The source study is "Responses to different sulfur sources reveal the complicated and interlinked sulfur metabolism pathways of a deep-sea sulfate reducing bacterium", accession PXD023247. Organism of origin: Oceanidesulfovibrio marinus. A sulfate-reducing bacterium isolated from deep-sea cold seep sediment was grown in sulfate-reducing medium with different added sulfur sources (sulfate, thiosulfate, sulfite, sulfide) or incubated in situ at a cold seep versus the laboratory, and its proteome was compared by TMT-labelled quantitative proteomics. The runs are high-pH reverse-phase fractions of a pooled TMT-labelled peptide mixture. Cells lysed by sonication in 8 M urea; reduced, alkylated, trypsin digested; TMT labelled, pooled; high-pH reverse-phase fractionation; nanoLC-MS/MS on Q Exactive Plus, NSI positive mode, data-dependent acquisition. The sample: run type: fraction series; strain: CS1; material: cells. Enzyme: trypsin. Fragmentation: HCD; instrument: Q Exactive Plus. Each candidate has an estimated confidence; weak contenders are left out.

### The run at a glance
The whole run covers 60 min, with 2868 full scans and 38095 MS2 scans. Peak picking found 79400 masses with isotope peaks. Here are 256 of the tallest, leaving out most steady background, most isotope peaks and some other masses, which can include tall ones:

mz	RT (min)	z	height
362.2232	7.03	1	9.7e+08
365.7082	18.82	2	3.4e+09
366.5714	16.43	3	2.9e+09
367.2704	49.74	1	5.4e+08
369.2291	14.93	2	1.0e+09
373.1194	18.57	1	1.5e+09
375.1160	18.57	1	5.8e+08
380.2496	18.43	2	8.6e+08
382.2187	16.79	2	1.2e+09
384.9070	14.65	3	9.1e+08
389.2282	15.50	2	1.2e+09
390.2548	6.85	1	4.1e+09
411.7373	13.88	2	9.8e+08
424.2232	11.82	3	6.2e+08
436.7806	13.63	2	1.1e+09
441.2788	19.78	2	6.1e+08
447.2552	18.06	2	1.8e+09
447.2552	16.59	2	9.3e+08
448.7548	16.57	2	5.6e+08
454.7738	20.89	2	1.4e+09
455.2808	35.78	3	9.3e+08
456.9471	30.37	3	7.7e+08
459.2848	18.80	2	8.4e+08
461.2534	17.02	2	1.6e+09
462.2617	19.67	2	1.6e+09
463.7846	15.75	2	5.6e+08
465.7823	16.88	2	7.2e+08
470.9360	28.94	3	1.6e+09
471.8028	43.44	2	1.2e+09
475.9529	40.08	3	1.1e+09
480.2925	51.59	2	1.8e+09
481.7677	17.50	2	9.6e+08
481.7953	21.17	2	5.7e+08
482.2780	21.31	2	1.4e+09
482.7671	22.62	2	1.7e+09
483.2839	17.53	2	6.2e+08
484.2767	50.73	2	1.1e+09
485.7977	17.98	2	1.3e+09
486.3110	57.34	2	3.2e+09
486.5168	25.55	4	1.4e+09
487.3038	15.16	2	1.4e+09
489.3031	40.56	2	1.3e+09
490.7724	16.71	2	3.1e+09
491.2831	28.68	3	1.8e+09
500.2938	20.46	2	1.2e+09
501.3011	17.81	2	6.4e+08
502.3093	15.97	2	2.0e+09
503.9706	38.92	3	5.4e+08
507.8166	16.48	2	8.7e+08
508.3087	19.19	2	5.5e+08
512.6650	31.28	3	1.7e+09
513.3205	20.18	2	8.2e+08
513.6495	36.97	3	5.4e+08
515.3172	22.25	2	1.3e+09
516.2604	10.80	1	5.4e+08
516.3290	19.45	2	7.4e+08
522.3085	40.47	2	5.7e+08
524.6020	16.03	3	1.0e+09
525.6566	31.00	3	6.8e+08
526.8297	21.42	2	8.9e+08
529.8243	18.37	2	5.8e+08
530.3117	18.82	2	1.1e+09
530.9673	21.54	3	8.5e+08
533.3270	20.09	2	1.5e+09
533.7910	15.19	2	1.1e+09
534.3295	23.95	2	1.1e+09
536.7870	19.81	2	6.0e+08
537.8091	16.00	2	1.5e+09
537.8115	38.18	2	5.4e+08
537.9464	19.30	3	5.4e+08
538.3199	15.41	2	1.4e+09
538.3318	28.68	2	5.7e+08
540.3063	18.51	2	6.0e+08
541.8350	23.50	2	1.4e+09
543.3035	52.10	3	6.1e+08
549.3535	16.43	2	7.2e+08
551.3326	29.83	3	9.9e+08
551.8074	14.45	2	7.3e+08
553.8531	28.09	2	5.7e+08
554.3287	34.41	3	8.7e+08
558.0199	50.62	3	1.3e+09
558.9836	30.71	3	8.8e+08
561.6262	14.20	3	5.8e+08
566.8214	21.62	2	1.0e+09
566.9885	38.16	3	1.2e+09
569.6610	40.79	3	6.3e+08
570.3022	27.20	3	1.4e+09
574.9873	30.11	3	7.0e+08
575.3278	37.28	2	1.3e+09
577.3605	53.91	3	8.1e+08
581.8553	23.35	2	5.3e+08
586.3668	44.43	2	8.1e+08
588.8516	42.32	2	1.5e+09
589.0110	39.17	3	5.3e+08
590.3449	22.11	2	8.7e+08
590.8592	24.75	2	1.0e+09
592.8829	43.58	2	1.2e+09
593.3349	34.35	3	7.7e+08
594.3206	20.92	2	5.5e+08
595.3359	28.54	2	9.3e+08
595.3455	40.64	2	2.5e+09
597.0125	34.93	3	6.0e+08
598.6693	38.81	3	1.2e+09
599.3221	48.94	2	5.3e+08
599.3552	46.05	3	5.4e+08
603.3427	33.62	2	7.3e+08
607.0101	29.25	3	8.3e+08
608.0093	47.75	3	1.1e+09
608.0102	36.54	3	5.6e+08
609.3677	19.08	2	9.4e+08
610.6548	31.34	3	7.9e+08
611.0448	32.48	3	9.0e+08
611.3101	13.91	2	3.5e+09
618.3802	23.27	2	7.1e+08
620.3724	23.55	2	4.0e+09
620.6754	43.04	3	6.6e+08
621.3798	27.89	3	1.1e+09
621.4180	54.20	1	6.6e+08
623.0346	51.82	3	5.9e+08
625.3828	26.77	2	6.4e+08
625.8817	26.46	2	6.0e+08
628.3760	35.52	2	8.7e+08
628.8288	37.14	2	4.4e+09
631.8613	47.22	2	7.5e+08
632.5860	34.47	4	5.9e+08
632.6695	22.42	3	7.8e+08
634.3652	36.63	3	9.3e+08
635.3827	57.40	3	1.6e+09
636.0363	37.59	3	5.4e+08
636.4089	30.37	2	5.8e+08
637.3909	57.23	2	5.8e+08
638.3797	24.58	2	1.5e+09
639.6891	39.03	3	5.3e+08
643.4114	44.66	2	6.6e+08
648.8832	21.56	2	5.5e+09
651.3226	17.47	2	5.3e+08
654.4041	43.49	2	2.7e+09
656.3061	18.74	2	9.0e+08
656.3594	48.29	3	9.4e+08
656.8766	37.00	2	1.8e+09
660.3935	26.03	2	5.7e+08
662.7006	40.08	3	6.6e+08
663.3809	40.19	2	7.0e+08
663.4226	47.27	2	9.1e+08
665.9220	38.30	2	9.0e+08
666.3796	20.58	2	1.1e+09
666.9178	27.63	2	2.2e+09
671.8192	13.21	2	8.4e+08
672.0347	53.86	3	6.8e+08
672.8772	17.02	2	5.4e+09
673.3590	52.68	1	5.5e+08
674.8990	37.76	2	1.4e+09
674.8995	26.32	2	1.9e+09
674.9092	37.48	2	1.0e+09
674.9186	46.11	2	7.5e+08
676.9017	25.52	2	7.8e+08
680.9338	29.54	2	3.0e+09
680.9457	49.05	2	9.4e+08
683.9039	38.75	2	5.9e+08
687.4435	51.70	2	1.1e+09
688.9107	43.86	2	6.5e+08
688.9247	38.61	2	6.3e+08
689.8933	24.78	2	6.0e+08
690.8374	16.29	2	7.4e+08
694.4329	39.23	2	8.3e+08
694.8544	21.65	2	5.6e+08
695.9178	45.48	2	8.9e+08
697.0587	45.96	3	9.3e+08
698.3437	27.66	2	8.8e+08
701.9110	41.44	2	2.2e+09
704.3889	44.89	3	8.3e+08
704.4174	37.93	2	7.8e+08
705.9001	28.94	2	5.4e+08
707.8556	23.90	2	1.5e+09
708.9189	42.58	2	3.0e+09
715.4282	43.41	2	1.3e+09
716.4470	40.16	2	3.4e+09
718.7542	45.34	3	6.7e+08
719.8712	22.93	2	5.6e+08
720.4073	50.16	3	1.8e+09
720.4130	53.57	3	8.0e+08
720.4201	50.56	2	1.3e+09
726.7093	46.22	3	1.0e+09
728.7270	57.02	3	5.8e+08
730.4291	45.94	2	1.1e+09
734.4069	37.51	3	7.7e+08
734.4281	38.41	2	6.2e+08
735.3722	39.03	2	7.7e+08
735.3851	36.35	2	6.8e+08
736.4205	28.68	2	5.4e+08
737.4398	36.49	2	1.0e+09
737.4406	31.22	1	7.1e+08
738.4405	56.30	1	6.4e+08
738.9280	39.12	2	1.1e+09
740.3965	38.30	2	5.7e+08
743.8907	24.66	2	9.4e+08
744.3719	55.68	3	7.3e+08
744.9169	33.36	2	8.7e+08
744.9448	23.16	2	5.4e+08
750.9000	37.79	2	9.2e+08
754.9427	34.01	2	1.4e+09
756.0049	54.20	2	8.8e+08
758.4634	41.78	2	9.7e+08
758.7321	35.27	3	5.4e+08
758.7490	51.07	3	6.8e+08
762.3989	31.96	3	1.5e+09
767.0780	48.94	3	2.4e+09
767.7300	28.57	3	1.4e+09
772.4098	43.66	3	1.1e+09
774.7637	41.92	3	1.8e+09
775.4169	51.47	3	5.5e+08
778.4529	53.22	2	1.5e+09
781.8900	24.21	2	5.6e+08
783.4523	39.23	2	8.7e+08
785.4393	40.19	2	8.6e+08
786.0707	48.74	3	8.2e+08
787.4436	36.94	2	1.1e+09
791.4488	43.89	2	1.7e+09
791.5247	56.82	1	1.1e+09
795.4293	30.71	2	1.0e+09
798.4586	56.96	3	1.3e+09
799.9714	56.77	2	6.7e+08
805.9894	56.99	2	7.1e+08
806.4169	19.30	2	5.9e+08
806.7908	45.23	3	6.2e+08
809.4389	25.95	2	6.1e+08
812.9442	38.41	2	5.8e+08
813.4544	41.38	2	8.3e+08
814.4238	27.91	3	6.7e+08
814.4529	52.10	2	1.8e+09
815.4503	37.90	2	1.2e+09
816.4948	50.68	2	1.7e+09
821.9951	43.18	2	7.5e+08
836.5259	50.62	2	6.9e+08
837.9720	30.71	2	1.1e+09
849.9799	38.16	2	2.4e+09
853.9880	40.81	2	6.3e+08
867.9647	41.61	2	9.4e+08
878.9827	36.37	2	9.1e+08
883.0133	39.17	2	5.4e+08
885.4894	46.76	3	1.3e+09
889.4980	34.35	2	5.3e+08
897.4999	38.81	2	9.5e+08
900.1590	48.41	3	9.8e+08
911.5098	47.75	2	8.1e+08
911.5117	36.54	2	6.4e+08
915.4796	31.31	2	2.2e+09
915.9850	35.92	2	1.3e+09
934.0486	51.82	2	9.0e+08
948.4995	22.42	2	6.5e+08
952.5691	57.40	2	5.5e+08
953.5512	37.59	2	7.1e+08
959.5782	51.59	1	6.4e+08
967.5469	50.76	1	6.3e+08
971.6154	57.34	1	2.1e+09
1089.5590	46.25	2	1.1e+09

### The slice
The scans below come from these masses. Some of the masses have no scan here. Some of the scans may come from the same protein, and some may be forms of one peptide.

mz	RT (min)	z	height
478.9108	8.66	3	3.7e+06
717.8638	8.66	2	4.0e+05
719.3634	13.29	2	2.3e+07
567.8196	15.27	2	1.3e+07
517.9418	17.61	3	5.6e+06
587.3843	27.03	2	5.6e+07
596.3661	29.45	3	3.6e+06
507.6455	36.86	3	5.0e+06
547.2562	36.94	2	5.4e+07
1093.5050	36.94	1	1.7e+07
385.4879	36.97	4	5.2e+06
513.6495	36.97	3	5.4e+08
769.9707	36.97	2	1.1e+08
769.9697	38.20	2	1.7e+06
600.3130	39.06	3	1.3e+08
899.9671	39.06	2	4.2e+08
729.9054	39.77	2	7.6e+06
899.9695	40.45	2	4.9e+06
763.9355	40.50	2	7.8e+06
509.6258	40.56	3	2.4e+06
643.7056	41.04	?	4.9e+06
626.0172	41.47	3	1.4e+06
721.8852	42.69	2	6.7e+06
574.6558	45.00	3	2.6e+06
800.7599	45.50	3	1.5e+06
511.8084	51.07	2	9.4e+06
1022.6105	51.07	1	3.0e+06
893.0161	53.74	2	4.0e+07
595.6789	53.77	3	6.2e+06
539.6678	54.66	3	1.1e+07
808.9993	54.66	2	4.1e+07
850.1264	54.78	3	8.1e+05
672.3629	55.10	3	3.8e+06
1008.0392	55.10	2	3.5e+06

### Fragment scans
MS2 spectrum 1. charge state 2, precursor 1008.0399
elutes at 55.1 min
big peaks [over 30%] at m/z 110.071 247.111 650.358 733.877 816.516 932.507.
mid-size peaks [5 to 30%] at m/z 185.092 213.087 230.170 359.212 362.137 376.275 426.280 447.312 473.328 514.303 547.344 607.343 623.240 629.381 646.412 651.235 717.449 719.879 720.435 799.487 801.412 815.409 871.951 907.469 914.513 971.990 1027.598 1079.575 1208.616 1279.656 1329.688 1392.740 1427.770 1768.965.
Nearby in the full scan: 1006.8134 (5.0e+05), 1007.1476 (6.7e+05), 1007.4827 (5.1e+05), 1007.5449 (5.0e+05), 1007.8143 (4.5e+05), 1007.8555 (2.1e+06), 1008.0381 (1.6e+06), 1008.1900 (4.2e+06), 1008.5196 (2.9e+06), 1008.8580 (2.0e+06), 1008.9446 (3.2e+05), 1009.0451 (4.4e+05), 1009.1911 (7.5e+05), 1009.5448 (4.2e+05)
Identified fragments:
y2	247.111
y3	362.137
b4	629.381
b6	799.487
b7	914.513
b8	1027.598
b12	1427.770
b15	1768.965
intact tag	230.170
Proposed peptide: (tmt)-ASQLGLDISNAQIIDPM [99%]
Protein: Phosphate acetyltransferase (E8L03_10970, A0ABX6NIH9)

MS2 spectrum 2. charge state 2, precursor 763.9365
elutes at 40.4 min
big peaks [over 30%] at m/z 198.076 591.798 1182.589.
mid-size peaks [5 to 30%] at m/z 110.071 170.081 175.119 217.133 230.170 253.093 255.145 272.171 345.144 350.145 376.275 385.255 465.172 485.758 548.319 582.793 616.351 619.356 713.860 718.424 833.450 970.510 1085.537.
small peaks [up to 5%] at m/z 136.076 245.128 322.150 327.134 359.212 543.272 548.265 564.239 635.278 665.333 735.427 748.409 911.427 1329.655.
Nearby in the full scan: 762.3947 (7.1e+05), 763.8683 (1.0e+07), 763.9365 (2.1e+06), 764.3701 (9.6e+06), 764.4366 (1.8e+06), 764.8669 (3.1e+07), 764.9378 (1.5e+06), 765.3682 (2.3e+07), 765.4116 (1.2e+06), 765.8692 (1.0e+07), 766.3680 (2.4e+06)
Identified fragments:
y1	376.275
b1	359.212
b3	619.356
b4	748.409
intact tag	230.170
Proposed peptide: (tmt)-EFLEFQQK(tmt) [90%]
Protein: DNA repair protein RecN (E8L03_05300, A0ABX6NF48)

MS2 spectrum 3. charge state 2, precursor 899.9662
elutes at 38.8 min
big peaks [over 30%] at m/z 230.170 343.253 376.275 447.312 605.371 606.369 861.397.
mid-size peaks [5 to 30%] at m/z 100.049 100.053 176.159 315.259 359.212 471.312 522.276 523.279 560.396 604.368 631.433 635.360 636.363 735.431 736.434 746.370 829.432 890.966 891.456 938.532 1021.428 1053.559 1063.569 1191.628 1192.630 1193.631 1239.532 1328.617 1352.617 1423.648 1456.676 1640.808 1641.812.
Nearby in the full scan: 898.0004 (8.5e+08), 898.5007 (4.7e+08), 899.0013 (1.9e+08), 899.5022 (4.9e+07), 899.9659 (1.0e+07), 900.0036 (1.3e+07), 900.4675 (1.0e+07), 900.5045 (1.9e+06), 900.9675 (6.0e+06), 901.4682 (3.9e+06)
Identified fragments:
y1	376.275
y2	447.312
y3	560.396
y4	631.433
y6	938.532
y7	1053.559
y9	1328.617
y10	1456.676
b1	343.253
b2	471.312
b4	746.370
b5	861.397
b6	1021.428
b8	1239.532
b9	1352.617
b10	1423.648
a1	315.259
parent-H2O(2+)	890.966
parent-NH3(2+)	891.456
intact tag	230.170
Proposed peptide: (tmt)-LQC(cam)DDC(cam)FALAK(tmt) [99%]
Protein: Phosphate acetyltransferase (E8L03_10970, A0ABX6NIH9)

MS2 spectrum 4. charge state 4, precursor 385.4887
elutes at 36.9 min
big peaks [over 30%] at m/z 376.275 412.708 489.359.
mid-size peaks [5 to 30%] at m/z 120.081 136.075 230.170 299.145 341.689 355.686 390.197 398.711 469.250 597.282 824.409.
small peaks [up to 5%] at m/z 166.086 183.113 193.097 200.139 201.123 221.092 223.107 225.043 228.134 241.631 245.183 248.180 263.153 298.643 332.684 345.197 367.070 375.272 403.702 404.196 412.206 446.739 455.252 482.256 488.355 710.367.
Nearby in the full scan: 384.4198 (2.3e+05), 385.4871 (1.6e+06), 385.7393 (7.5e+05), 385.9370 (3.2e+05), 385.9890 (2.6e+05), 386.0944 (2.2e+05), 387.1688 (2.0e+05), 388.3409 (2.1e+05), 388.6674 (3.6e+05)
Identified fragments:
y1	376.275
y2	489.359
y2(2+)	245.183
b1	345.197
b2	482.256
b2(2+)	241.631
b3	597.282
b3(2+)	299.145
b4	710.367
b4(2+)	355.686
b5	824.409
b5(2+)	412.708
b6(2+)	469.250
b5-H2O(2+)	403.702
b5-NH3(2+)	404.196
internal-IN-CO	200.139
internal-IN	228.134
intact tag	230.170
Proposed peptide: (tmt)-DHDINLILK(tmt) [99%]
Protein: Phosphate acetyltransferase (E8L03_10970, A0ABX6NIH9)

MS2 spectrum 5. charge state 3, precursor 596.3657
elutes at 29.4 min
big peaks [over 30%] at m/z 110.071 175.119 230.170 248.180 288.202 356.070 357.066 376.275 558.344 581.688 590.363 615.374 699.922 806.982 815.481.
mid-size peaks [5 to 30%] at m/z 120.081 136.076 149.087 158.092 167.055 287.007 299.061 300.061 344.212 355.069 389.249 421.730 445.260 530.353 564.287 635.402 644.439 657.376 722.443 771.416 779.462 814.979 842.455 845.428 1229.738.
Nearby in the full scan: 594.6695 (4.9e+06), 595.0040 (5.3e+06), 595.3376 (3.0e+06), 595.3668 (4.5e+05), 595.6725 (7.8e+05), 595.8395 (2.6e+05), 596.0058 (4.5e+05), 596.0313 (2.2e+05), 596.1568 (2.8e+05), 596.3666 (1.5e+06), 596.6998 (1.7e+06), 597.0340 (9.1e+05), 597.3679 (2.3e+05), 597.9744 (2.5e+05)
Identified fragments:
y1	175.119
y3	389.249
y9	1229.738
y9(2+)	615.374
y11(2+)	722.443
b1	344.212
b2	445.260
b3	558.344
b8(2+)	635.402
b9(2+)	699.922
b11(2+)	806.982
y1-NH3	158.092
a3	530.353
parent-H2O(3+)	590.363
intact tag	230.170
Proposed peptide: (tmt)-NTIPGTVK(tmt)EITR [99%]
Protein: Transporter (DQK91_07560, A0A6P1ZIP5)
Apparently also in the isolation window: (tmt)-DALAGNAVTFHGDIR [z=3] - y2 288.202, b5 657.376, b6 771.416, b7 842.455, y7 845.428

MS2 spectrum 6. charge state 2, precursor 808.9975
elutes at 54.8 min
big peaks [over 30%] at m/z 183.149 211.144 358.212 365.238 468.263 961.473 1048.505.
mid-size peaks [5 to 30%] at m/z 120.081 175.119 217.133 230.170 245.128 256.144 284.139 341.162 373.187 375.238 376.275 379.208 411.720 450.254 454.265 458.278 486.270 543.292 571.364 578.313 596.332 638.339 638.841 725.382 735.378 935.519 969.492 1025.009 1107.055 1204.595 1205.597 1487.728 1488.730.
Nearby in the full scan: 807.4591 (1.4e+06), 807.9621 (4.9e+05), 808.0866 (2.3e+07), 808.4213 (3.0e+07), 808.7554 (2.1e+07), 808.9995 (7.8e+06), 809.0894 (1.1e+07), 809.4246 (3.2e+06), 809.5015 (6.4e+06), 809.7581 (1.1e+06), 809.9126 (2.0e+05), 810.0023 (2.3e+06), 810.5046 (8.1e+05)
Identified fragments:
y1	376.275
b2	458.278
b3	571.364
intact tag	230.170
Proposed peptide: (tmt)-DLLIDTVLEK(tmt) [90%]
Protein: Phosphate acetyltransferase (E8L03_10970, A0ABX6NIH9)

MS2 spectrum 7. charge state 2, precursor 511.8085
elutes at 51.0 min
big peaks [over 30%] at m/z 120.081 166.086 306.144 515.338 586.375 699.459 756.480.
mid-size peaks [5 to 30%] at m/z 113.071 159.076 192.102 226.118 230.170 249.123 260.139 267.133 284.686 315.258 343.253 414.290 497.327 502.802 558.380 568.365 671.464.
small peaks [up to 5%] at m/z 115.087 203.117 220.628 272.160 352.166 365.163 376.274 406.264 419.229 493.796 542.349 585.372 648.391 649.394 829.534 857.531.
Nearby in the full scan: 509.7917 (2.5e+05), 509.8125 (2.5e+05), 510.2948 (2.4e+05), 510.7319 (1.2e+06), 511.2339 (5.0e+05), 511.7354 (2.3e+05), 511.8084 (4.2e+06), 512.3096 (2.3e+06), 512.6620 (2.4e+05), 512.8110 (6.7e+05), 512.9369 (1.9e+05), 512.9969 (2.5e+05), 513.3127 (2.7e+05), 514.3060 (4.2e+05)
Identified fragments:
y1	166.086
y2	267.133
b1	343.253
b2	414.290
b3	515.338
b4	586.375
b5	699.459
b6	756.480
b7	857.531
y2-H2O	249.123
y3-H2O	306.144
y4-H2O	419.229
b3-H2O	497.327
b4-H2O	568.365
a1	315.258
a4	558.380
a5	671.464
a7	829.534
parent-H2O(2+)	502.802
internal-GT	159.076
internal-LGT	272.160
imm(F)	120.081
intact tag	230.170
Proposed peptide: (tmt)-IATALGTF [99%]
Protein: Phosphate acetyltransferase (E8L03_10970, A0ABX6NIH9)

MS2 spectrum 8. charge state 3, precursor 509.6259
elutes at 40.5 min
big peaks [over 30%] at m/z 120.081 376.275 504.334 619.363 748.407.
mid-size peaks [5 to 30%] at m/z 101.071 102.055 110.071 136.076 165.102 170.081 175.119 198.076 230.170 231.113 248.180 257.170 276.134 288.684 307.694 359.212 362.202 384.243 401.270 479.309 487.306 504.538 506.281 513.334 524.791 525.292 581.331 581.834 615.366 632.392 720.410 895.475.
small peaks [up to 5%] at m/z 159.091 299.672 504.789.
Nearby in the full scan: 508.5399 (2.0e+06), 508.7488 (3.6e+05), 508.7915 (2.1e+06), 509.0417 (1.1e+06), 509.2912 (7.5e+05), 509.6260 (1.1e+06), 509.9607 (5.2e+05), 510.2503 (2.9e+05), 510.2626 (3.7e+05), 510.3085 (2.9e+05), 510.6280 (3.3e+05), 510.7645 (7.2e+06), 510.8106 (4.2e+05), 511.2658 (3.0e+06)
Same neutral mass as scan 2, in a different charge state and at about the same time. The peaks in common include that scan's b1, b3, b4 and y1.
Identified fragments:
y1	376.275
y2	504.334
y3	632.392
b1	359.212
b2	506.281
b3	619.363
b4	748.407
b5	895.475
y2-NH3	487.306
y3-NH3	615.366
a4	720.410
internal-FQ	276.134
imm(Q)	101.071
imm(E)	102.055
imm(F)	120.081
intact tag	230.170
Proposed peptide: (tmt)-EFLEFQQK(tmt) [99%]
Protein: DNA repair protein RecN (E8L03_05300, A0ABX6NF48)

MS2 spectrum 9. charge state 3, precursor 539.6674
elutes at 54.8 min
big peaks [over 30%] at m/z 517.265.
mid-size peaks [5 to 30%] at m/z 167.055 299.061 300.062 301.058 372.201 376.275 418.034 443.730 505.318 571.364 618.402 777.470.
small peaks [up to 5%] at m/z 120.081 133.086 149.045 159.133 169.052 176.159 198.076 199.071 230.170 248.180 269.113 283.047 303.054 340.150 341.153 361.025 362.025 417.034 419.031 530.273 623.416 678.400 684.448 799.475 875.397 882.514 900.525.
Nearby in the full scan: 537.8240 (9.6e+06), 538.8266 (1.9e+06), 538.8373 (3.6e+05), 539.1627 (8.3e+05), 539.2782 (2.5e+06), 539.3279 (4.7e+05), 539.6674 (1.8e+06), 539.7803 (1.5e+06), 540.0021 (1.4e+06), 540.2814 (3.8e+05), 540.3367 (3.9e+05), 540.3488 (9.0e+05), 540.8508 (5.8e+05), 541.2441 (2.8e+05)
Identified fragments:
y1	376.275
y2	505.318
y3	618.402
b3	571.364
b4	684.448
b5	799.475
b6	900.525
b6-H2O	882.514
intact tag	230.170
Proposed peptide: (tmt)-DLLIDTVLEK(tmt) [99%]
Protein: Phosphate acetyltransferase (E8L03_10970, A0ABX6NIH9)

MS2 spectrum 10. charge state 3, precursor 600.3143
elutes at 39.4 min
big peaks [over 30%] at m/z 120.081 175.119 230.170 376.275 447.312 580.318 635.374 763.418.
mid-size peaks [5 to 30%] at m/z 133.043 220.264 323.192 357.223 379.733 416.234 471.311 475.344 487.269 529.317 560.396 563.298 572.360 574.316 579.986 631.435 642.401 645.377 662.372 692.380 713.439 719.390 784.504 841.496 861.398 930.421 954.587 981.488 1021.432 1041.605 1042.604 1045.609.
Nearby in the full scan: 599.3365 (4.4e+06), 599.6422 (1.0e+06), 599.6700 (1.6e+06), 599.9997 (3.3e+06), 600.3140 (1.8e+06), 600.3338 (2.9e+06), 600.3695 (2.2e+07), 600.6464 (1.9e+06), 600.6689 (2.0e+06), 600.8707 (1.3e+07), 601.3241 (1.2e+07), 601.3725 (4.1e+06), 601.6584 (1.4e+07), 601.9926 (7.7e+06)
The same neutral mass as scan 3, at another charge. Shared peaks include scan 3's b2, b5, b6, y1, y2, y3 and y4.
Identified fragments:
y1	376.275
y2	447.312
y3	560.396
y4	631.435
b2	471.311
b5	861.398
b6	1021.432
imm(F)	120.081
imm(C(cam))	133.043
intact tag	230.170
Proposed peptide: (tmt)-LQC(cam)DDC(cam)FALAK(tmt) [99%]
Protein: Phosphate acetyltransferase (E8L03_10970, A0ABX6NIH9)
Apparently also in the isolation window: (tmt)-GELLAQLAR [z=2] - y1 175.119, b2 416.234, b3 529.317, b4 642.401, b5 713.439, y7 784.504, b6 841.496, b7 954.587

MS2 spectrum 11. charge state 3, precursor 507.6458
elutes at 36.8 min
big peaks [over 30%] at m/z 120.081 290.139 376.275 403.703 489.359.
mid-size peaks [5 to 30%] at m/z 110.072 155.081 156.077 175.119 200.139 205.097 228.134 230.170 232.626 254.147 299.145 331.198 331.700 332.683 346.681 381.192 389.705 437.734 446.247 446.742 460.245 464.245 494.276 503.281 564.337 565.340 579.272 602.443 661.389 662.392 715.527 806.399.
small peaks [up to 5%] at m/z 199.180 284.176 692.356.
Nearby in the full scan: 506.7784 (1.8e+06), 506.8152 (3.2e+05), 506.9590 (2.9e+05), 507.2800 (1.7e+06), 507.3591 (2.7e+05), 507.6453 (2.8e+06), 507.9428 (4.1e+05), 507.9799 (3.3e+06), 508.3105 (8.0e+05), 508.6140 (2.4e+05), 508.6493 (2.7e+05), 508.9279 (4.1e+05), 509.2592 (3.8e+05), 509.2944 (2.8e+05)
Against scan 4, this peptide measures about 18.01 Da lighter. Shared peaks include that scan's y1 and y2. Shifted by that mass, divided by the ion's charge: scan 4's b2 to 464.245, b2(2+) to 232.626, b3 to 579.272, b3(2+) to 290.139, b4 to 692.356.
Identified fragments:
y1	376.275
y2	489.359
y3	602.443
y4	715.527
b2	464.245
b2(2+)	232.626
b3	579.272
b3(2+)	290.139
b4	692.356
b4(2+)	346.681
b5	806.399
b5(2+)	403.703
b6(2+)	460.245
internal-IN-CO	200.139
internal-IN	228.134
imm(H)	110.072
intact tag	230.170
Proposed peptide: (tmt)-D(-h2o)HDINLILK(tmt) [85%]
Protein: Phosphate acetyltransferase (E8L03_10970, A0ABX6NIH9)

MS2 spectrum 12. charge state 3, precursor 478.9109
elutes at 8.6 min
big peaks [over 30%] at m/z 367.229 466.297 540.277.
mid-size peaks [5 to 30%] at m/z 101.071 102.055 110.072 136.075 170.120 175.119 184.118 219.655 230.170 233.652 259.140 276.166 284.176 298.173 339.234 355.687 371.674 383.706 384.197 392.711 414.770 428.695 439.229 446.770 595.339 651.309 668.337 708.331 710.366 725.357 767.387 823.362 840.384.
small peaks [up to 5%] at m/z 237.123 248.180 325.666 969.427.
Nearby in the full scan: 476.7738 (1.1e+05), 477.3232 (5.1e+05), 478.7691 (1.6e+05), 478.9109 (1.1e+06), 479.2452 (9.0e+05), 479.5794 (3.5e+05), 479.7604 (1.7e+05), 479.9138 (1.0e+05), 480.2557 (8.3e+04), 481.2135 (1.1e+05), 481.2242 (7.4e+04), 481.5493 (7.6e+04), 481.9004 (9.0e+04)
Identified fragments:
y1	175.119
y2	276.166
y3	439.229
y4	540.277
y5	668.337
y6	725.357
y7	840.384
y8	969.427
b1	367.229
b1(2+)	184.118
b2	466.297
b2(2+)	233.652
b3	595.339
b3(2+)	298.173
b4	710.366
b4(2+)	355.687
b5	767.387
b5(2+)	384.197
y2-NH3	259.140
y5-NH3	651.309
y5-H2O(2+)	325.666
y6-NH3	708.331
y7-NH3	823.362
a1	339.234
imm(Q)	101.071
imm(E)	102.055
imm(H)	110.072
imm(Y)	136.075
intact tag	230.170
Proposed peptide: (tmt)-HVEN(deam)GQTYTR [99%]
Protein: DNA repair protein RecN (E8L03_05300, A0ABX6NF48)

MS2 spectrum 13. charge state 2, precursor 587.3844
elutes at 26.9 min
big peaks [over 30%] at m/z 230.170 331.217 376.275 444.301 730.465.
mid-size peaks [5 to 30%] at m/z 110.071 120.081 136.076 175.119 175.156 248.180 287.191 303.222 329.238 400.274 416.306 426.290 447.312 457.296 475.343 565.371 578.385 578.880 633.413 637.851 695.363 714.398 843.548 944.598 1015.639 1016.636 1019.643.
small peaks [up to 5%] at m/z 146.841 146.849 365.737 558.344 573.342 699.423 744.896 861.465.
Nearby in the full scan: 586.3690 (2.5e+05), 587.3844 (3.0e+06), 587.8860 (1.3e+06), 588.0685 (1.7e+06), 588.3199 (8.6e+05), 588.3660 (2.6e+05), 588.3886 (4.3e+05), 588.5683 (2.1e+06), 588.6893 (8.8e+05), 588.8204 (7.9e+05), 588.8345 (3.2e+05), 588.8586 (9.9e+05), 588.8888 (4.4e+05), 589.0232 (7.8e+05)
Identified fragments:
y1	376.275
y2	475.343
y4	633.413
y5	730.465
y5(2+)	365.737
y6	843.548
b1	331.217
b2	444.301
b5	699.423
b2-H2O	426.290
a1	303.222
a2	416.306
intact tag	230.170
Proposed peptide: (tmt)-TIPGTVK(tmt) [95%]
Protein: Transporter (DQK91_07560, A0A6P1ZIP5)

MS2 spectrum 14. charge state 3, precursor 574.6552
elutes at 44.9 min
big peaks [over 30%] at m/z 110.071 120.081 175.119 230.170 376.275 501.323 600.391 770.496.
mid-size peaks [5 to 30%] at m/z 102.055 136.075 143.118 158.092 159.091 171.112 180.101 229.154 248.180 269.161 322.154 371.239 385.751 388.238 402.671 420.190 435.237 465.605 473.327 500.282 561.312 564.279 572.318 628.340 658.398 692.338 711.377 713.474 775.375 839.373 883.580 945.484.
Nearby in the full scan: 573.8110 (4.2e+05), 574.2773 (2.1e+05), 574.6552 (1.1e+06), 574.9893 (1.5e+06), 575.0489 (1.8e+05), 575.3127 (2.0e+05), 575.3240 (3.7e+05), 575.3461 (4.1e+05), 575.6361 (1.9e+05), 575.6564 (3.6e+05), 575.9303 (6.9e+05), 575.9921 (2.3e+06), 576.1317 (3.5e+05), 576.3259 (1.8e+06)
Identified fragments:
y1	175.119
y2	322.154
y3	435.237
y4	564.279
y5	692.338
y6	839.373
y6(2+)	420.190
b2	388.238
b3	501.323
b4	600.391
b5	713.474
b6	770.496
b7	883.580
y1-NH3	158.092
y3-CH4SO	371.239
y4-CH4SO	500.282
y5-CH4SO	628.340
y6-CH4SO	775.375
y8-CH4SO	945.484
a3	473.327
internal-LG-CO	143.118
internal-LG	171.112
imm(E)	102.055
intact tag	230.170
Proposed peptide: (tmt)-SAIVLGIM(ox)QEIM(ox)R [99%]
Protein: Phosphate acetyltransferase (E8L03_10970, A0ABX6NIH9)

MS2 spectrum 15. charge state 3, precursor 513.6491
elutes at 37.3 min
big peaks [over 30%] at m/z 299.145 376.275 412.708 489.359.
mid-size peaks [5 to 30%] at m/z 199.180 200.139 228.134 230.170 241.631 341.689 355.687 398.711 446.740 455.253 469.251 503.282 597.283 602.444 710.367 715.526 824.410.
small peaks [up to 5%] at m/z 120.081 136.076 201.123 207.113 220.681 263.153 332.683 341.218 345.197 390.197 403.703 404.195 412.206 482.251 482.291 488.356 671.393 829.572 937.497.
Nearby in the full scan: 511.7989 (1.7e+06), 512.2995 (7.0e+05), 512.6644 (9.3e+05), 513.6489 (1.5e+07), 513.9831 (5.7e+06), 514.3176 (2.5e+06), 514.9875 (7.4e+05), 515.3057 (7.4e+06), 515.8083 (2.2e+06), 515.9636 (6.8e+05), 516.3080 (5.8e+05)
Same neutral mass as scan 4, at another charge and at about the same time. Recurring here: that scan's b3(2+), b4, b4(2+), b5, b5(2+), b6(2+), y1 and y2.
Identified fragments:
y1	376.275
y2	489.359
y3	602.444
y4	715.526
y5	829.572
b1	345.197
b2	482.251
b2(2+)	241.631
b3	597.283
b3(2+)	299.145
b4	710.367
b4(2+)	355.687
b5	824.410
b5(2+)	412.708
b6	937.497
b6(2+)	469.251
b5-H2O(2+)	403.703
b5-NH3(2+)	404.195
internal-IN-CO	200.139
internal-IN	228.134
internal-INL	341.218
intact tag	230.170
Proposed peptide: (tmt)-DHDINLILK(tmt) [99%]
Protein: Phosphate acetyltransferase (E8L03_10970, A0ABX6NIH9)

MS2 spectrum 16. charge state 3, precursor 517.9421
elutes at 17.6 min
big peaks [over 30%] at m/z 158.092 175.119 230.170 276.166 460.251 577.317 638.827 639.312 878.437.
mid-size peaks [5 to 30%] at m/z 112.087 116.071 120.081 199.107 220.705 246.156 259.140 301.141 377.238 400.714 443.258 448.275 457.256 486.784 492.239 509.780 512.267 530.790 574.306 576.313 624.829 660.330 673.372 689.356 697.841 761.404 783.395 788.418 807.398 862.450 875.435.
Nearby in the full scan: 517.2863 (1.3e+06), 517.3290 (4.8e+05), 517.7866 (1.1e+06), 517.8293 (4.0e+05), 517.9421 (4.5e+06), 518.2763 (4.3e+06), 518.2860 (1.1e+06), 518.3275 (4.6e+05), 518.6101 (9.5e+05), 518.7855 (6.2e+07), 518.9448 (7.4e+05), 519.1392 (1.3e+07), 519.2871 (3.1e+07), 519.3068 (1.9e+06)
Identified fragments:
y1	175.119
y2	276.166
y4	492.239
y5	639.312
b5(2+)	400.714
b6(2+)	457.256
b7(2+)	530.790
b8(2+)	574.306
b9(2+)	638.827
b10(2+)	689.356
y1-NH3	158.092
y2-NH3	259.140
b5-NH3	783.395
parent-NH3(3+)	512.267
imm(R-NH3)	112.087
imm(F)	120.081
intact tag	230.170
Proposed peptide: (tmt)-REGNNLFSETR [99%]
Protein: Flagellar hook protein FlgE (DQK91_02065, A0A6P1ZQF5)

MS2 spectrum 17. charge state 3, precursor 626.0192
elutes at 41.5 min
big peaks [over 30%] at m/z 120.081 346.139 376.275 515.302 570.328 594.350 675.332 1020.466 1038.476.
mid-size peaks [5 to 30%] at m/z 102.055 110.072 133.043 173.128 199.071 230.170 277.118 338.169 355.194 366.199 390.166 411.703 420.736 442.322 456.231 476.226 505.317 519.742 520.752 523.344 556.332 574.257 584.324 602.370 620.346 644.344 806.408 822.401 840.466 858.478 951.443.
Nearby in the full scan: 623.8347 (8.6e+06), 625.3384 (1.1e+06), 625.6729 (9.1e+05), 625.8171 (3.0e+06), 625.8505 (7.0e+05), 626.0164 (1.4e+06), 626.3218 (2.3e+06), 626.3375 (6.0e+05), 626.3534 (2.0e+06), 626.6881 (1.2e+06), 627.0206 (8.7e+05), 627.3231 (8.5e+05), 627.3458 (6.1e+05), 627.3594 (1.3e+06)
Identified fragments:
y1	376.275
y2	505.317
y3	620.346
y5	806.408
b3	515.302
b4	644.344
b6	858.478
b6-H2O	840.466
imm(E)	102.055
intact tag	230.170
Proposed peptide: (tmt)-N(deam)VAEITIVGEDEK(tmt) [98%]
Protein: Phosphate acetyltransferase (E8L03_10970, A0ABX6NIH9)

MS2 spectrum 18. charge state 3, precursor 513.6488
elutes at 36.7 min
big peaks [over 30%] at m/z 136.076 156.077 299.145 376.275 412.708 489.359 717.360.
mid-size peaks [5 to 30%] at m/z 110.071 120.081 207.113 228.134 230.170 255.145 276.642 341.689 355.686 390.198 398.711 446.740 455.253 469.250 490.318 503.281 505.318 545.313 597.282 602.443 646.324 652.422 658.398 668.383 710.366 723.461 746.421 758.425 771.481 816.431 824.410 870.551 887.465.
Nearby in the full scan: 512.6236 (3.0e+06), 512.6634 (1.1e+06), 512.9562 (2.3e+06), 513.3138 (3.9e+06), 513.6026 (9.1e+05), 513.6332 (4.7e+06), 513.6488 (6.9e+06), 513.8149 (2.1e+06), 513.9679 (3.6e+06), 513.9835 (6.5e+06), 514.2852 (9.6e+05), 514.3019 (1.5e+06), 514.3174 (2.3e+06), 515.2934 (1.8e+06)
The same precursor as scan 15. Shared peaks include that scan's b4, b4(2+), b5, b5(2+), b6(2+), y1, y2 and y3.
Identified fragments:
y1	376.275
y2	489.359
y3	602.443
b3	597.282
b3(2+)	299.145
b4	710.366
b4(2+)	355.686
b5	824.410
b5(2+)	412.708
b6(2+)	469.250
internal-IN	228.134
imm(H)	110.071
intact tag	230.170
Proposed peptide: (tmt)-DHDINLILK(tmt) [99%]
Protein: Phosphate acetyltransferase (E8L03_10970, A0ABX6NIH9)
Apparently also in the isolation window: (tmt)-SAEEAVAYLK(tmt) [z=3] - b4 646.324, y3 652.422, b5 717.360, y4 723.461, b6 816.431, b7 887.465

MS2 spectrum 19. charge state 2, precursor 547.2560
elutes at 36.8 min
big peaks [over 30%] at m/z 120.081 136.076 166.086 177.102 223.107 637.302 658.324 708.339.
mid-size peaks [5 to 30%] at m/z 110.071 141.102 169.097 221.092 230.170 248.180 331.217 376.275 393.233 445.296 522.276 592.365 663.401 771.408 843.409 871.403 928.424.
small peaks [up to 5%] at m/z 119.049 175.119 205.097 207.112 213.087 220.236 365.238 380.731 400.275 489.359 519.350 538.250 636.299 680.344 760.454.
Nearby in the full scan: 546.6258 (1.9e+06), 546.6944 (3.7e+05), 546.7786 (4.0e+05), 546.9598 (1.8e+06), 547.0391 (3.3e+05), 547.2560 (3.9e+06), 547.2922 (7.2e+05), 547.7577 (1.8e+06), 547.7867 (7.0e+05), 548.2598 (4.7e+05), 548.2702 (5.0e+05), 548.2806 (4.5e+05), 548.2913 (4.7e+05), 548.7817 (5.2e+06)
Identified fragments:
y1	166.086
y2	223.107
b1	393.233
b2	522.276
b3	637.302
b4	708.339
b5	871.403
b6	928.424
y2-H2O	205.097
a1	365.238
a4	680.344
a5	843.409
parent-H2O(2+)	538.250
internal-YG	221.092
imm(F)	120.081
imm(Y)	136.076
intact tag	230.170
Proposed peptide: (tmt)-YEDAYGF [99%]
Protein: Phosphate acetyltransferase (E8L03_10970, A0ABX6NIH9)

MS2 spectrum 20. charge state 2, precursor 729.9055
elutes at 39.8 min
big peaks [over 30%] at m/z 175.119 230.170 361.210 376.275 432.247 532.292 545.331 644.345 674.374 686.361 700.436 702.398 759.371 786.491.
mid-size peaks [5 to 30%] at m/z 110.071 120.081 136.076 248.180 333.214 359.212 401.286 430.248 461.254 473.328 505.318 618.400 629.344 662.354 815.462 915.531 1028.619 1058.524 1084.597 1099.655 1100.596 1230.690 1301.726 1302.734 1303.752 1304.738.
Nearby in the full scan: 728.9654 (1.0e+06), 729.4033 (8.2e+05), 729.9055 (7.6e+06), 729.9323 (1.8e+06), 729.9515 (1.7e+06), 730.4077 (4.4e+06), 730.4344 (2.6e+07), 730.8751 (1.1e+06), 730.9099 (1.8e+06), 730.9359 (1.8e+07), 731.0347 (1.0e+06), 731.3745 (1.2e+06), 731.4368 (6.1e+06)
Identified fragments:
y1	175.119
y3	401.286
y6	700.436
y7	815.462
y10	1100.596
b1	359.212
b2	430.248
b4	644.345
b5	759.371
b8	1058.524
intact tag	230.170
Proposed peptide: (tmt)-EAVDN(deam)GLELLR [99%]
Protein: DNA repair protein RecN (E8L03_05300, A0ABX6NF48)

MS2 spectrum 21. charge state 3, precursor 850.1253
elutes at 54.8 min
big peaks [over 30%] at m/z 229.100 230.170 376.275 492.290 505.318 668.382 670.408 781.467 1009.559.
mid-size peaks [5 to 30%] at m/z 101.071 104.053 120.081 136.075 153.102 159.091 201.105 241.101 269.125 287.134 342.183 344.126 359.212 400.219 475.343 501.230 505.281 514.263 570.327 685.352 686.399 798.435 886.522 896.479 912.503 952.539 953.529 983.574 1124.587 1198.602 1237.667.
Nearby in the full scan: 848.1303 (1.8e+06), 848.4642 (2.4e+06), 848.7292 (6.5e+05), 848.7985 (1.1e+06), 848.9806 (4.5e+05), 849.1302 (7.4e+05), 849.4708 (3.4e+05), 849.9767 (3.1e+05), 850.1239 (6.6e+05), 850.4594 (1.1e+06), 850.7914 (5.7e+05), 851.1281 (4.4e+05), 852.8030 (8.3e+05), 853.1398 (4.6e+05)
Identified fragments:
y1	376.275
y2	505.318
y3	668.382
y4	781.467
y5	912.503
y6	1009.559
y6(2+)	505.281
y7	1124.587
y8	1237.667
b3	287.134
b4	400.219
b6	570.327
b7	685.352
b8	798.435
b12	1198.602
b3-H2O	269.125
internal-PM-CO	201.105
internal-PM	229.100
internal-PML	342.183
internal-DPM	344.126
imm(Q)	101.071
imm(M)	104.053
imm(Y)	136.075
intact tag	230.170
Proposed peptide: ASQLGLDISNAQIIDPMLYEK(tmt) [99%]
Protein: Phosphate acetyltransferase (E8L03_10970, A0ABX6NIH9)

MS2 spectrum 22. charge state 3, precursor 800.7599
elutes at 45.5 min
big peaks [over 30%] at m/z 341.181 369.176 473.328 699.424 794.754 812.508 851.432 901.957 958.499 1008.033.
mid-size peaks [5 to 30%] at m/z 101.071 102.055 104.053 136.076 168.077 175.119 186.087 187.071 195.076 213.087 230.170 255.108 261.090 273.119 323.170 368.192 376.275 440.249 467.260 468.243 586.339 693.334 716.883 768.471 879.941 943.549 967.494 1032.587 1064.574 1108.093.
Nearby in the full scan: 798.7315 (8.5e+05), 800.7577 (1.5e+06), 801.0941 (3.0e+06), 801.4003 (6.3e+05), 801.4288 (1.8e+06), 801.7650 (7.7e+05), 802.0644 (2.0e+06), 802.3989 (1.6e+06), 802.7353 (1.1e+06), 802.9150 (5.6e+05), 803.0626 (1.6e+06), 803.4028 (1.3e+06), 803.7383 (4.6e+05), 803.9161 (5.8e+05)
Identified fragments:
y1	175.119
y6	693.334
y9	1032.587
y12(2+)	716.883
y15(2+)	851.432
y16(2+)	901.957
y17(2+)	958.499
y18(2+)	1008.033
y19(2+)	1064.574
y20(2+)	1108.093
b2	186.087
b3	273.119
b2-H2O	168.077
b3-H2O	255.108
b4-H2O	368.192
b4-NH3	369.176
b5-H2O	467.260
b5-NH3	468.243
a1	101.071
parent-H2O(3+)	794.754
imm(E)	102.055
Proposed peptide: QGSLVITPGDREDIILSC(cam)LASR [90%]
Protein: Phosphate acetyltransferase (E8L03_10970, A0ABX6NIH9)

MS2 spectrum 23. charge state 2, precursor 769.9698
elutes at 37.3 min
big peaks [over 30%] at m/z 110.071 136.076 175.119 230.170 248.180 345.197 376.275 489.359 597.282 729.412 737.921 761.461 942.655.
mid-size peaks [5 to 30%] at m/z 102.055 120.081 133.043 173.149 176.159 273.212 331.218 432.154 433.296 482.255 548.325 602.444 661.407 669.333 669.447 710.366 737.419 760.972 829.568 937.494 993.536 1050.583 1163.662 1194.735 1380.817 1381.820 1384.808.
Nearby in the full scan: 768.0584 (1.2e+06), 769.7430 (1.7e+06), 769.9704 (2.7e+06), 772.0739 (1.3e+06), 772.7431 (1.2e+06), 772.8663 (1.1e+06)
The same neutral mass as scan 15, at another charge and at about the same time. The peaks in common include that scan's b2, b3, b4, b6, y1, y2, y3 and y5.
Identified fragments:
y1	376.275
y2	489.359
y3	602.444
y5	829.568
y6	942.655
y8	1194.735
b1	345.197
b2	482.255
b3	597.282
b4	710.366
b6	937.494
b7	1050.583
b8	1163.662
parent-NH3(2+)	761.461
imm(H)	110.071
intact tag	230.170
Proposed peptide: (tmt)-DHDINLILK(tmt) [99%]
Protein: Phosphate acetyltransferase (E8L03_10970, A0ABX6NIH9)

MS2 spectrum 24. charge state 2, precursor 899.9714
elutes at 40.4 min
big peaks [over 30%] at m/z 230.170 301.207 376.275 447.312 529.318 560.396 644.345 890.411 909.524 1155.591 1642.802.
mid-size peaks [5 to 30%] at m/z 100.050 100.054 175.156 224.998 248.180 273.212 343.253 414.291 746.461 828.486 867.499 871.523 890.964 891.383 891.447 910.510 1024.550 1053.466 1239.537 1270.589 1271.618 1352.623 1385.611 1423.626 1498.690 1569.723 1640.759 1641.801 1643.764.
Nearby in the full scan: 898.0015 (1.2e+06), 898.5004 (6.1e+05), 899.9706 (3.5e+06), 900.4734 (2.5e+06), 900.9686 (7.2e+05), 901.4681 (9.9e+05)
The same neutral mass as scan 10, in a different charge state. Recurring here: scan 10's y1, y2 and y3.
Identified fragments:
y1	376.275
y2	447.312
y3	560.396
b1	343.253
b8	1239.537
b9	1352.623
parent-H2O(2+)	890.964
parent-NH3(2+)	891.447
intact tag	230.170
Proposed peptide: (tmt)-LQC(cam)DDC(cam)FALAK(tmt) [90%]
Protein: Phosphate acetyltransferase (E8L03_10970, A0ABX6NIH9)

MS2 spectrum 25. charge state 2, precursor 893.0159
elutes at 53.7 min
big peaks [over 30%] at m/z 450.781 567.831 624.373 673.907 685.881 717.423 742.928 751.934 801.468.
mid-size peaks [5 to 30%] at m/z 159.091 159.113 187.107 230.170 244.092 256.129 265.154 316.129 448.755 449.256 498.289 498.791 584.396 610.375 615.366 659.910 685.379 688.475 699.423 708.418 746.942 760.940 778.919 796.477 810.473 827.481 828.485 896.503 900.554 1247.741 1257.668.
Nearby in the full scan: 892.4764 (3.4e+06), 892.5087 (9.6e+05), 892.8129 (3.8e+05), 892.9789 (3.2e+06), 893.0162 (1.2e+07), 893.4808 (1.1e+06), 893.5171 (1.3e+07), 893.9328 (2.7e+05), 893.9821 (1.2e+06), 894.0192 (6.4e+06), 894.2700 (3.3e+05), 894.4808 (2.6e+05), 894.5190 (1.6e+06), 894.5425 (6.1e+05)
Identified fragments:
y2	265.154
b2	688.475
b4	900.554
b6(2+)	567.831
b7	1247.741
b7(2+)	624.373
b8(2+)	673.907
b9(2+)	717.423
b10(2+)	760.940
b11(2+)	810.473
b7-H2O(2+)	615.366
b9-H2O(2+)	708.418
b10-H2O(2+)	751.934
b11-H2O(2+)	801.468
internal-VS-CO	159.113
internal-VS	187.107
intact tag	230.170
Proposed peptide: (tmt)-TK(tmt)PDFSIVSSVF [99%]
Protein: Phosphate acetyltransferase (E8L03_10970, A0ABX6NIH9)

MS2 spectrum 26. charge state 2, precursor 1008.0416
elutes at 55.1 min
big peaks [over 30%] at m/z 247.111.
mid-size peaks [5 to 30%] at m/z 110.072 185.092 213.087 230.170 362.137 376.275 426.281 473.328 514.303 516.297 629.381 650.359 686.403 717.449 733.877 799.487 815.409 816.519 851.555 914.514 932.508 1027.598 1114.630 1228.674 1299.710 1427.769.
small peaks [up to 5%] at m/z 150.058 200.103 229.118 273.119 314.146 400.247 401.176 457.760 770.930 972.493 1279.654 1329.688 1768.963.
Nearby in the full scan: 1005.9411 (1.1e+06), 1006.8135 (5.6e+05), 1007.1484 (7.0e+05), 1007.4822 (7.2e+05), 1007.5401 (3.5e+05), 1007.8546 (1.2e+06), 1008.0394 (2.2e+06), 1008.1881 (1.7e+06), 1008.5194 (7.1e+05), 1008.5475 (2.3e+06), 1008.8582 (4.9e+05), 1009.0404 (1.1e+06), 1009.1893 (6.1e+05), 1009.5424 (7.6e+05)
The same precursor as scan 1 and at about the same time. Shared peaks include that scan's b4, b6, b7, b8, b12, b15, y2 and y3.
Identified fragments:
y1	150.058
y2	247.111
y3	362.137
b3	516.297
b4	629.381
b5	686.403
b6	799.487
b7	914.514
b8	1027.598
b9	1114.630
b10	1228.674
b11	1299.710
b12	1427.769
b15	1768.963
internal-DP-CO	185.092
internal-AQ	200.103
internal-DP	213.087
internal-LD	229.118
internal-SNA	273.119
internal-NAQ	314.146
internal-SNAQ	401.176
intact tag	230.170
Proposed peptide: (tmt)-ASQLGLDISNAQIIDPM [99%]
Protein: Phosphate acetyltransferase (E8L03_10970, A0ABX6NIH9)

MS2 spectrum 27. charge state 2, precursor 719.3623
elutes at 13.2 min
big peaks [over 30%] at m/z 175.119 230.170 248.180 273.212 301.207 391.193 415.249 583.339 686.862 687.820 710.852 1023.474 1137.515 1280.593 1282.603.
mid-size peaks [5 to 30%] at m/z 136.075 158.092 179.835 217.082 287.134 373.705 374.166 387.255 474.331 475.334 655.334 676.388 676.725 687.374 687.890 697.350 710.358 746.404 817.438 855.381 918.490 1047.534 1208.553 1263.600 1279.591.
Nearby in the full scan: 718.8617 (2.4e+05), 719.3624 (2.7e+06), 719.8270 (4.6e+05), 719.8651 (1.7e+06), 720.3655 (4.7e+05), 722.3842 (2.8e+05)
Identified fragments:
y1	175.119
y3	391.193
y7	855.381
y9	1023.474
y10	1137.515
b1	301.207
b2	415.249
b4	583.339
b5	746.404
b6	817.438
b7	918.490
b8	1047.534
b10	1263.600
y1-NH3	158.092
y2-NH3	287.134
y3-NH3	374.166
a1	273.212
a2	387.255
parent-H2O(2+)	710.358
parent-NH3(2+)	710.852
internal-ES	217.082
imm(Y)	136.075
intact tag	230.170
Proposed peptide: (tmt)-ANPAYATESER [99%]
Protein: DNA repair protein RecN (E8L03_05300, A0ABX6NF48)

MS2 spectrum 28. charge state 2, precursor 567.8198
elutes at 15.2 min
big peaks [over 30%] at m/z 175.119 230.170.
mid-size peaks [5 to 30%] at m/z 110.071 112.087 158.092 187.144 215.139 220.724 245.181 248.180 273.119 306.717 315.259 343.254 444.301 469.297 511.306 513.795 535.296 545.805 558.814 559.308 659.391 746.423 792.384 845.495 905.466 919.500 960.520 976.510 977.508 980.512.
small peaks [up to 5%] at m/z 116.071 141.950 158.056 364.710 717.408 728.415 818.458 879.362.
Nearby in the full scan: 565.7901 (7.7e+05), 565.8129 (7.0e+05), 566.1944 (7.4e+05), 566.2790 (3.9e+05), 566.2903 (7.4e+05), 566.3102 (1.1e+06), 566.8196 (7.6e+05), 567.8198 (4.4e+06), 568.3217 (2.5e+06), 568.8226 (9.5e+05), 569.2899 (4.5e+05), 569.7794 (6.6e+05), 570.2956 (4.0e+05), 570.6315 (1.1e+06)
Identified fragments:
y1	175.119
y7	792.384
b1	343.254
b2	444.301
b4	659.391
b5	746.423
b6	845.495
b7	960.520
y1-NH3	158.092
y2-NH3	273.119
b5-H2O	728.415
a1	315.259
parent-H2O(2+)	558.814
parent-NH3(2+)	559.308
imm(R-NH3)	112.087
intact tag	230.170
Proposed peptide: (tmt)-ITTNSVDR [99%]
Protein: Transporter (DQK91_07560, A0A6P1ZIP5)

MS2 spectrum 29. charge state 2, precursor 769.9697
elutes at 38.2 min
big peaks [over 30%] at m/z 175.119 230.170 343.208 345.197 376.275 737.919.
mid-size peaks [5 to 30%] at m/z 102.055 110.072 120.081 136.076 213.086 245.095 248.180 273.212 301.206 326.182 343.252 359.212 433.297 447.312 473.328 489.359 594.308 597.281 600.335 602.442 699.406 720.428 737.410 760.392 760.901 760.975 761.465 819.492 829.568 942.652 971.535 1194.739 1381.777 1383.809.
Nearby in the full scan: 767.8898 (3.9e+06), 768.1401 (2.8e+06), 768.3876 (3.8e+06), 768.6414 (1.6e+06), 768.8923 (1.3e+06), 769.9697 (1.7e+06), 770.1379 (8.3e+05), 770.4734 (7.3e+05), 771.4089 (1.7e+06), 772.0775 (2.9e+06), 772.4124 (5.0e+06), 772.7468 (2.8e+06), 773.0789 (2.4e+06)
Same precursor as scan 23. The peaks in common include scan 23's b1, b3, y1, y2, y3, y5, y6 and y8.
Identified fragments:
y1	376.275
y2	489.359
y3	602.442
y5	829.568
y6	942.652
y8	1194.739
b1	345.197
b3	597.281
imm(H)	110.072
intact tag	230.170
Proposed peptide: (tmt)-DHDINLILK(tmt) [99%]
Protein: Phosphate acetyltransferase (E8L03_10970, A0ABX6NIH9)

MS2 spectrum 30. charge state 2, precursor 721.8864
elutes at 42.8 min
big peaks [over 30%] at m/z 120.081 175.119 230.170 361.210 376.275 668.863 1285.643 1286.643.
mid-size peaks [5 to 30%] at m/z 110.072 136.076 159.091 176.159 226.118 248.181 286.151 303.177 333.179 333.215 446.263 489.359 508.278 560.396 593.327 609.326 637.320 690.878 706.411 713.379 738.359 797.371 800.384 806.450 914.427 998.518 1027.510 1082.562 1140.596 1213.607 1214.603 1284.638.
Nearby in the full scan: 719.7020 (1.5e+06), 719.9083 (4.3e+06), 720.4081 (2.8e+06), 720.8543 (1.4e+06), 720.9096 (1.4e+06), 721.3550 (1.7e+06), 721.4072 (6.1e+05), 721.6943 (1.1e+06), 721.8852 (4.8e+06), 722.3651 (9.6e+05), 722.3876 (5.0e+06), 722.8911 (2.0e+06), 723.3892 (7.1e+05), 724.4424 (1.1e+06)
Identified fragments:
y1	175.119
y2	303.177
y6	806.450
y8	1082.562
b1	361.210
b2	508.278
b3	637.320
b4	800.384
b5	914.427
b6	1027.510
b7	1140.596
y2-NH3	286.151
a1	333.215
a3	609.326
parent-NH3(2+)	713.379
imm(F)	120.081
imm(Y)	136.076
intact tag	230.170
Proposed peptide: (tmt)-MFEYNLIQR [99%]
Protein: Phosphate acetyltransferase (E8L03_10970, A0ABX6NIH9)

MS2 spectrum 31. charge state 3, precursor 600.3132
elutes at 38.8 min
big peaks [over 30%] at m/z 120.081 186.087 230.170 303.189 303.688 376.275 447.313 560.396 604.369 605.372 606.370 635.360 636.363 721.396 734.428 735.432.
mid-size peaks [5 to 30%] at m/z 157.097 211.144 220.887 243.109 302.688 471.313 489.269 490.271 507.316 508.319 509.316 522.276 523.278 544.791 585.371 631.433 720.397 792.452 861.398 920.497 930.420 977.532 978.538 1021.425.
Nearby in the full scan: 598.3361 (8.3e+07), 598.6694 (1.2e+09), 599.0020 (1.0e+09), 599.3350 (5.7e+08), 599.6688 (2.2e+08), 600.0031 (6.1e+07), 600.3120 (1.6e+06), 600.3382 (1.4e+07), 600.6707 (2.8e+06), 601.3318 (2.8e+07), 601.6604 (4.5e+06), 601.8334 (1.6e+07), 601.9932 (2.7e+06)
Same neutral mass as scan 3, in a different charge state and at about the same time. Recurring here: that scan's b2, b5, b6, y1, y2, y3 and y4.
Identified fragments:
y1	376.275
y2	447.313
y3	560.396
y4	631.433
b2	471.313
b5	861.398
b6	1021.425
imm(F)	120.081
intact tag	230.170
Proposed peptide: (tmt)-LQC(cam)DDC(cam)FALAK(tmt) [99%]
Protein: Phosphate acetyltransferase (E8L03_10970, A0ABX6NIH9)

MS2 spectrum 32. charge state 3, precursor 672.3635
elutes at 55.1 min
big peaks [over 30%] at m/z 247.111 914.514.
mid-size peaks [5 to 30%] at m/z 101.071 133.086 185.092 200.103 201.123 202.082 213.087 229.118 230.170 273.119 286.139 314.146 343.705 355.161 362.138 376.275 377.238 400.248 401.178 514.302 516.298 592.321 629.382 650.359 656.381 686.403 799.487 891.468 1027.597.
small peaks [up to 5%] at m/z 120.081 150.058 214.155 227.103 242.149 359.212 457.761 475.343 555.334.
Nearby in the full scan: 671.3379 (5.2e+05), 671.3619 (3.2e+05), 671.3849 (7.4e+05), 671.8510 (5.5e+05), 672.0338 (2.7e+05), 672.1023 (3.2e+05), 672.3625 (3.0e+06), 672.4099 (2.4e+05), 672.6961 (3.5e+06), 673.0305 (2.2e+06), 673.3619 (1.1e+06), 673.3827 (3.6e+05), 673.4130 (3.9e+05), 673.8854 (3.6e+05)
The same neutral mass as scan 26, at another charge and at about the same time. The peaks in common include that scan's b4, b5, b6, b7, b8, y1, y2 and y3.
Identified fragments:
y1	150.058
y2	247.111
y3	362.138
b3	516.298
b4	629.382
b5	686.403
b6	799.487
b7	914.514
b8	1027.597
internal-DP-CO	185.092
internal-AQ	200.103
internal-IS	201.123
internal-SN	202.082
internal-DP	213.087
internal-QL-CO	214.155
internal-LD	229.118
internal-QL	242.149
internal-SNA	273.119
internal-GLD	286.139
internal-NAQ	314.146
internal-SNAQ	401.178
imm(Q)	101.071
intact tag	230.170
Proposed peptide: (tmt)-ASQLGLDISNAQIIDPM [99%]
Protein: Phosphate acetyltransferase (E8L03_10970, A0ABX6NIH9)

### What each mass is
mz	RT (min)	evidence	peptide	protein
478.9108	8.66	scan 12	(tmt)-HVEN(deam)GQTYTR	DNA repair protein RecN (A0ABX6NF48)
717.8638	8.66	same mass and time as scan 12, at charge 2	(tmt)-HVEN(deam)GQTYTR	DNA repair protein RecN (A0ABX6NF48)
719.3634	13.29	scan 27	(tmt)-ANPAYATESER	DNA repair protein RecN (A0ABX6NF48)
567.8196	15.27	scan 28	(tmt)-ITTNSVDR	Transporter (A0A6P1ZIP5)
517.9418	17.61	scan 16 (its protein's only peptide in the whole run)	(tmt)-REGNNLFSETR	Flagellar hook protein FlgE (A0A6P1ZQF5) (rests on one peptide)
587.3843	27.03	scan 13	(tmt)-TIPGTVK(tmt)	Transporter (A0A6P1ZIP5)
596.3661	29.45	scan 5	(tmt)-NTIPGTVK(tmt)EITR	Transporter (A0A6P1ZIP5)
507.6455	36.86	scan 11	(tmt)-D(-h2o)HDINLILK(tmt)	Phosphate acetyltransferase (A0ABX6NIH9)
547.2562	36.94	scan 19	(tmt)-YEDAYGF	Phosphate acetyltransferase (A0ABX6NIH9)
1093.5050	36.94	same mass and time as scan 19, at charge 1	(tmt)-YEDAYGF	Phosphate acetyltransferase (A0ABX6NIH9)
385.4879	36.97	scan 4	(tmt)-DHDINLILK(tmt)	Phosphate acetyltransferase (A0ABX6NIH9)
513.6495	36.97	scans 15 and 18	(tmt)-DHDINLILK(tmt)	Phosphate acetyltransferase (A0ABX6NIH9)
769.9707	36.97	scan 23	(tmt)-DHDINLILK(tmt)	Phosphate acetyltransferase (A0ABX6NIH9)
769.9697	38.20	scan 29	(tmt)-DHDINLILK(tmt)	Phosphate acetyltransferase (A0ABX6NIH9)
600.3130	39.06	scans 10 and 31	(tmt)-LQC(cam)DDC(cam)FALAK(tmt)	Phosphate acetyltransferase (A0ABX6NIH9)
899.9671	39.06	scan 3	(tmt)-LQC(cam)DDC(cam)FALAK(tmt)	Phosphate acetyltransferase (A0ABX6NIH9)
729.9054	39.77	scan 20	(tmt)-EAVDN(deam)GLELLR	DNA repair protein RecN (A0ABX6NF48)
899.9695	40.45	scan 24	(tmt)-LQC(cam)DDC(cam)FALAK(tmt)	Phosphate acetyltransferase (A0ABX6NIH9)
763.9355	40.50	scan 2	(tmt)-EFLEFQQK(tmt)	DNA repair protein RecN (A0ABX6NF48)
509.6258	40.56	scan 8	(tmt)-EFLEFQQK(tmt)	DNA repair protein RecN (A0ABX6NF48)
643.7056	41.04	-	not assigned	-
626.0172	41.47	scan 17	(tmt)-N(deam)VAEITIVGEDEK(tmt)	Phosphate acetyltransferase (A0ABX6NIH9)
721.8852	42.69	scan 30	(tmt)-MFEYNLIQR	Phosphate acetyltransferase (A0ABX6NIH9)
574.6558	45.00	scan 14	(tmt)-SAIVLGIM(ox)QEIM(ox)R	Phosphate acetyltransferase (A0ABX6NIH9)
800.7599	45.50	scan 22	QGSLVITPGDREDIILSC(cam)LASR	Phosphate acetyltransferase (A0ABX6NIH9)
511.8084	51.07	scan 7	(tmt)-IATALGTF	Phosphate acetyltransferase (A0ABX6NIH9)
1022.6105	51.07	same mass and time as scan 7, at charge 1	(tmt)-IATALGTF	Phosphate acetyltransferase (A0ABX6NIH9)
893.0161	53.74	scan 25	(tmt)-TK(tmt)PDFSIVSSVF	Phosphate acetyltransferase (A0ABX6NIH9)
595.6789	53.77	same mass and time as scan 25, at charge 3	(tmt)-TK(tmt)PDFSIVSSVF	Phosphate acetyltransferase (A0ABX6NIH9)
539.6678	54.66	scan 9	(tmt)-DLLIDTVLEK(tmt)	Phosphate acetyltransferase (A0ABX6NIH9)
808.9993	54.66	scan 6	(tmt)-DLLIDTVLEK(tmt)	Phosphate acetyltransferase (A0ABX6NIH9)
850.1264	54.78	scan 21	ASQLGLDISNAQIIDPMLYEK(tmt)	Phosphate acetyltransferase (A0ABX6NIH9)
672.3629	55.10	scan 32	(tmt)-ASQLGLDISNAQIIDPM	Phosphate acetyltransferase (A0ABX6NIH9)
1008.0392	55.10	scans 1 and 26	(tmt)-ASQLGLDISNAQIIDPM	Phosphate acetyltransferase (A0ABX6NIH9)

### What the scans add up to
- Scans 1, 3, 4, 6, 7, 9, 10, 11, 14, 15, 17, 18, 19, 21, 22, 23, 24, 25, 26, 29, 30, 31 and 32: 12 peptides of Phosphate acetyltransferase (E8L03_10970, A0ABX6NIH9). These scans cover residues 17-29, 52-60, 68-74, 89-98, 179-189, 258-279, 345-352, 377-385, 414-426, 431-451 and 517-528 of its 704 residues.
- Scans 2, 8, 12, 20 and 27: 4 peptides of DNA repair protein RecN (E8L03_05300, A0ABX6NF48). These scans cover residues 173-180, 210-220, 244-254 and 503-512 of its 544 residues.
- Scans 5, 13 and 28: 3 peptides of Transporter (DQK91_07560, A0A6P1ZIP5). These scans cover residues 7-18 and 39-46 of its 70 residues.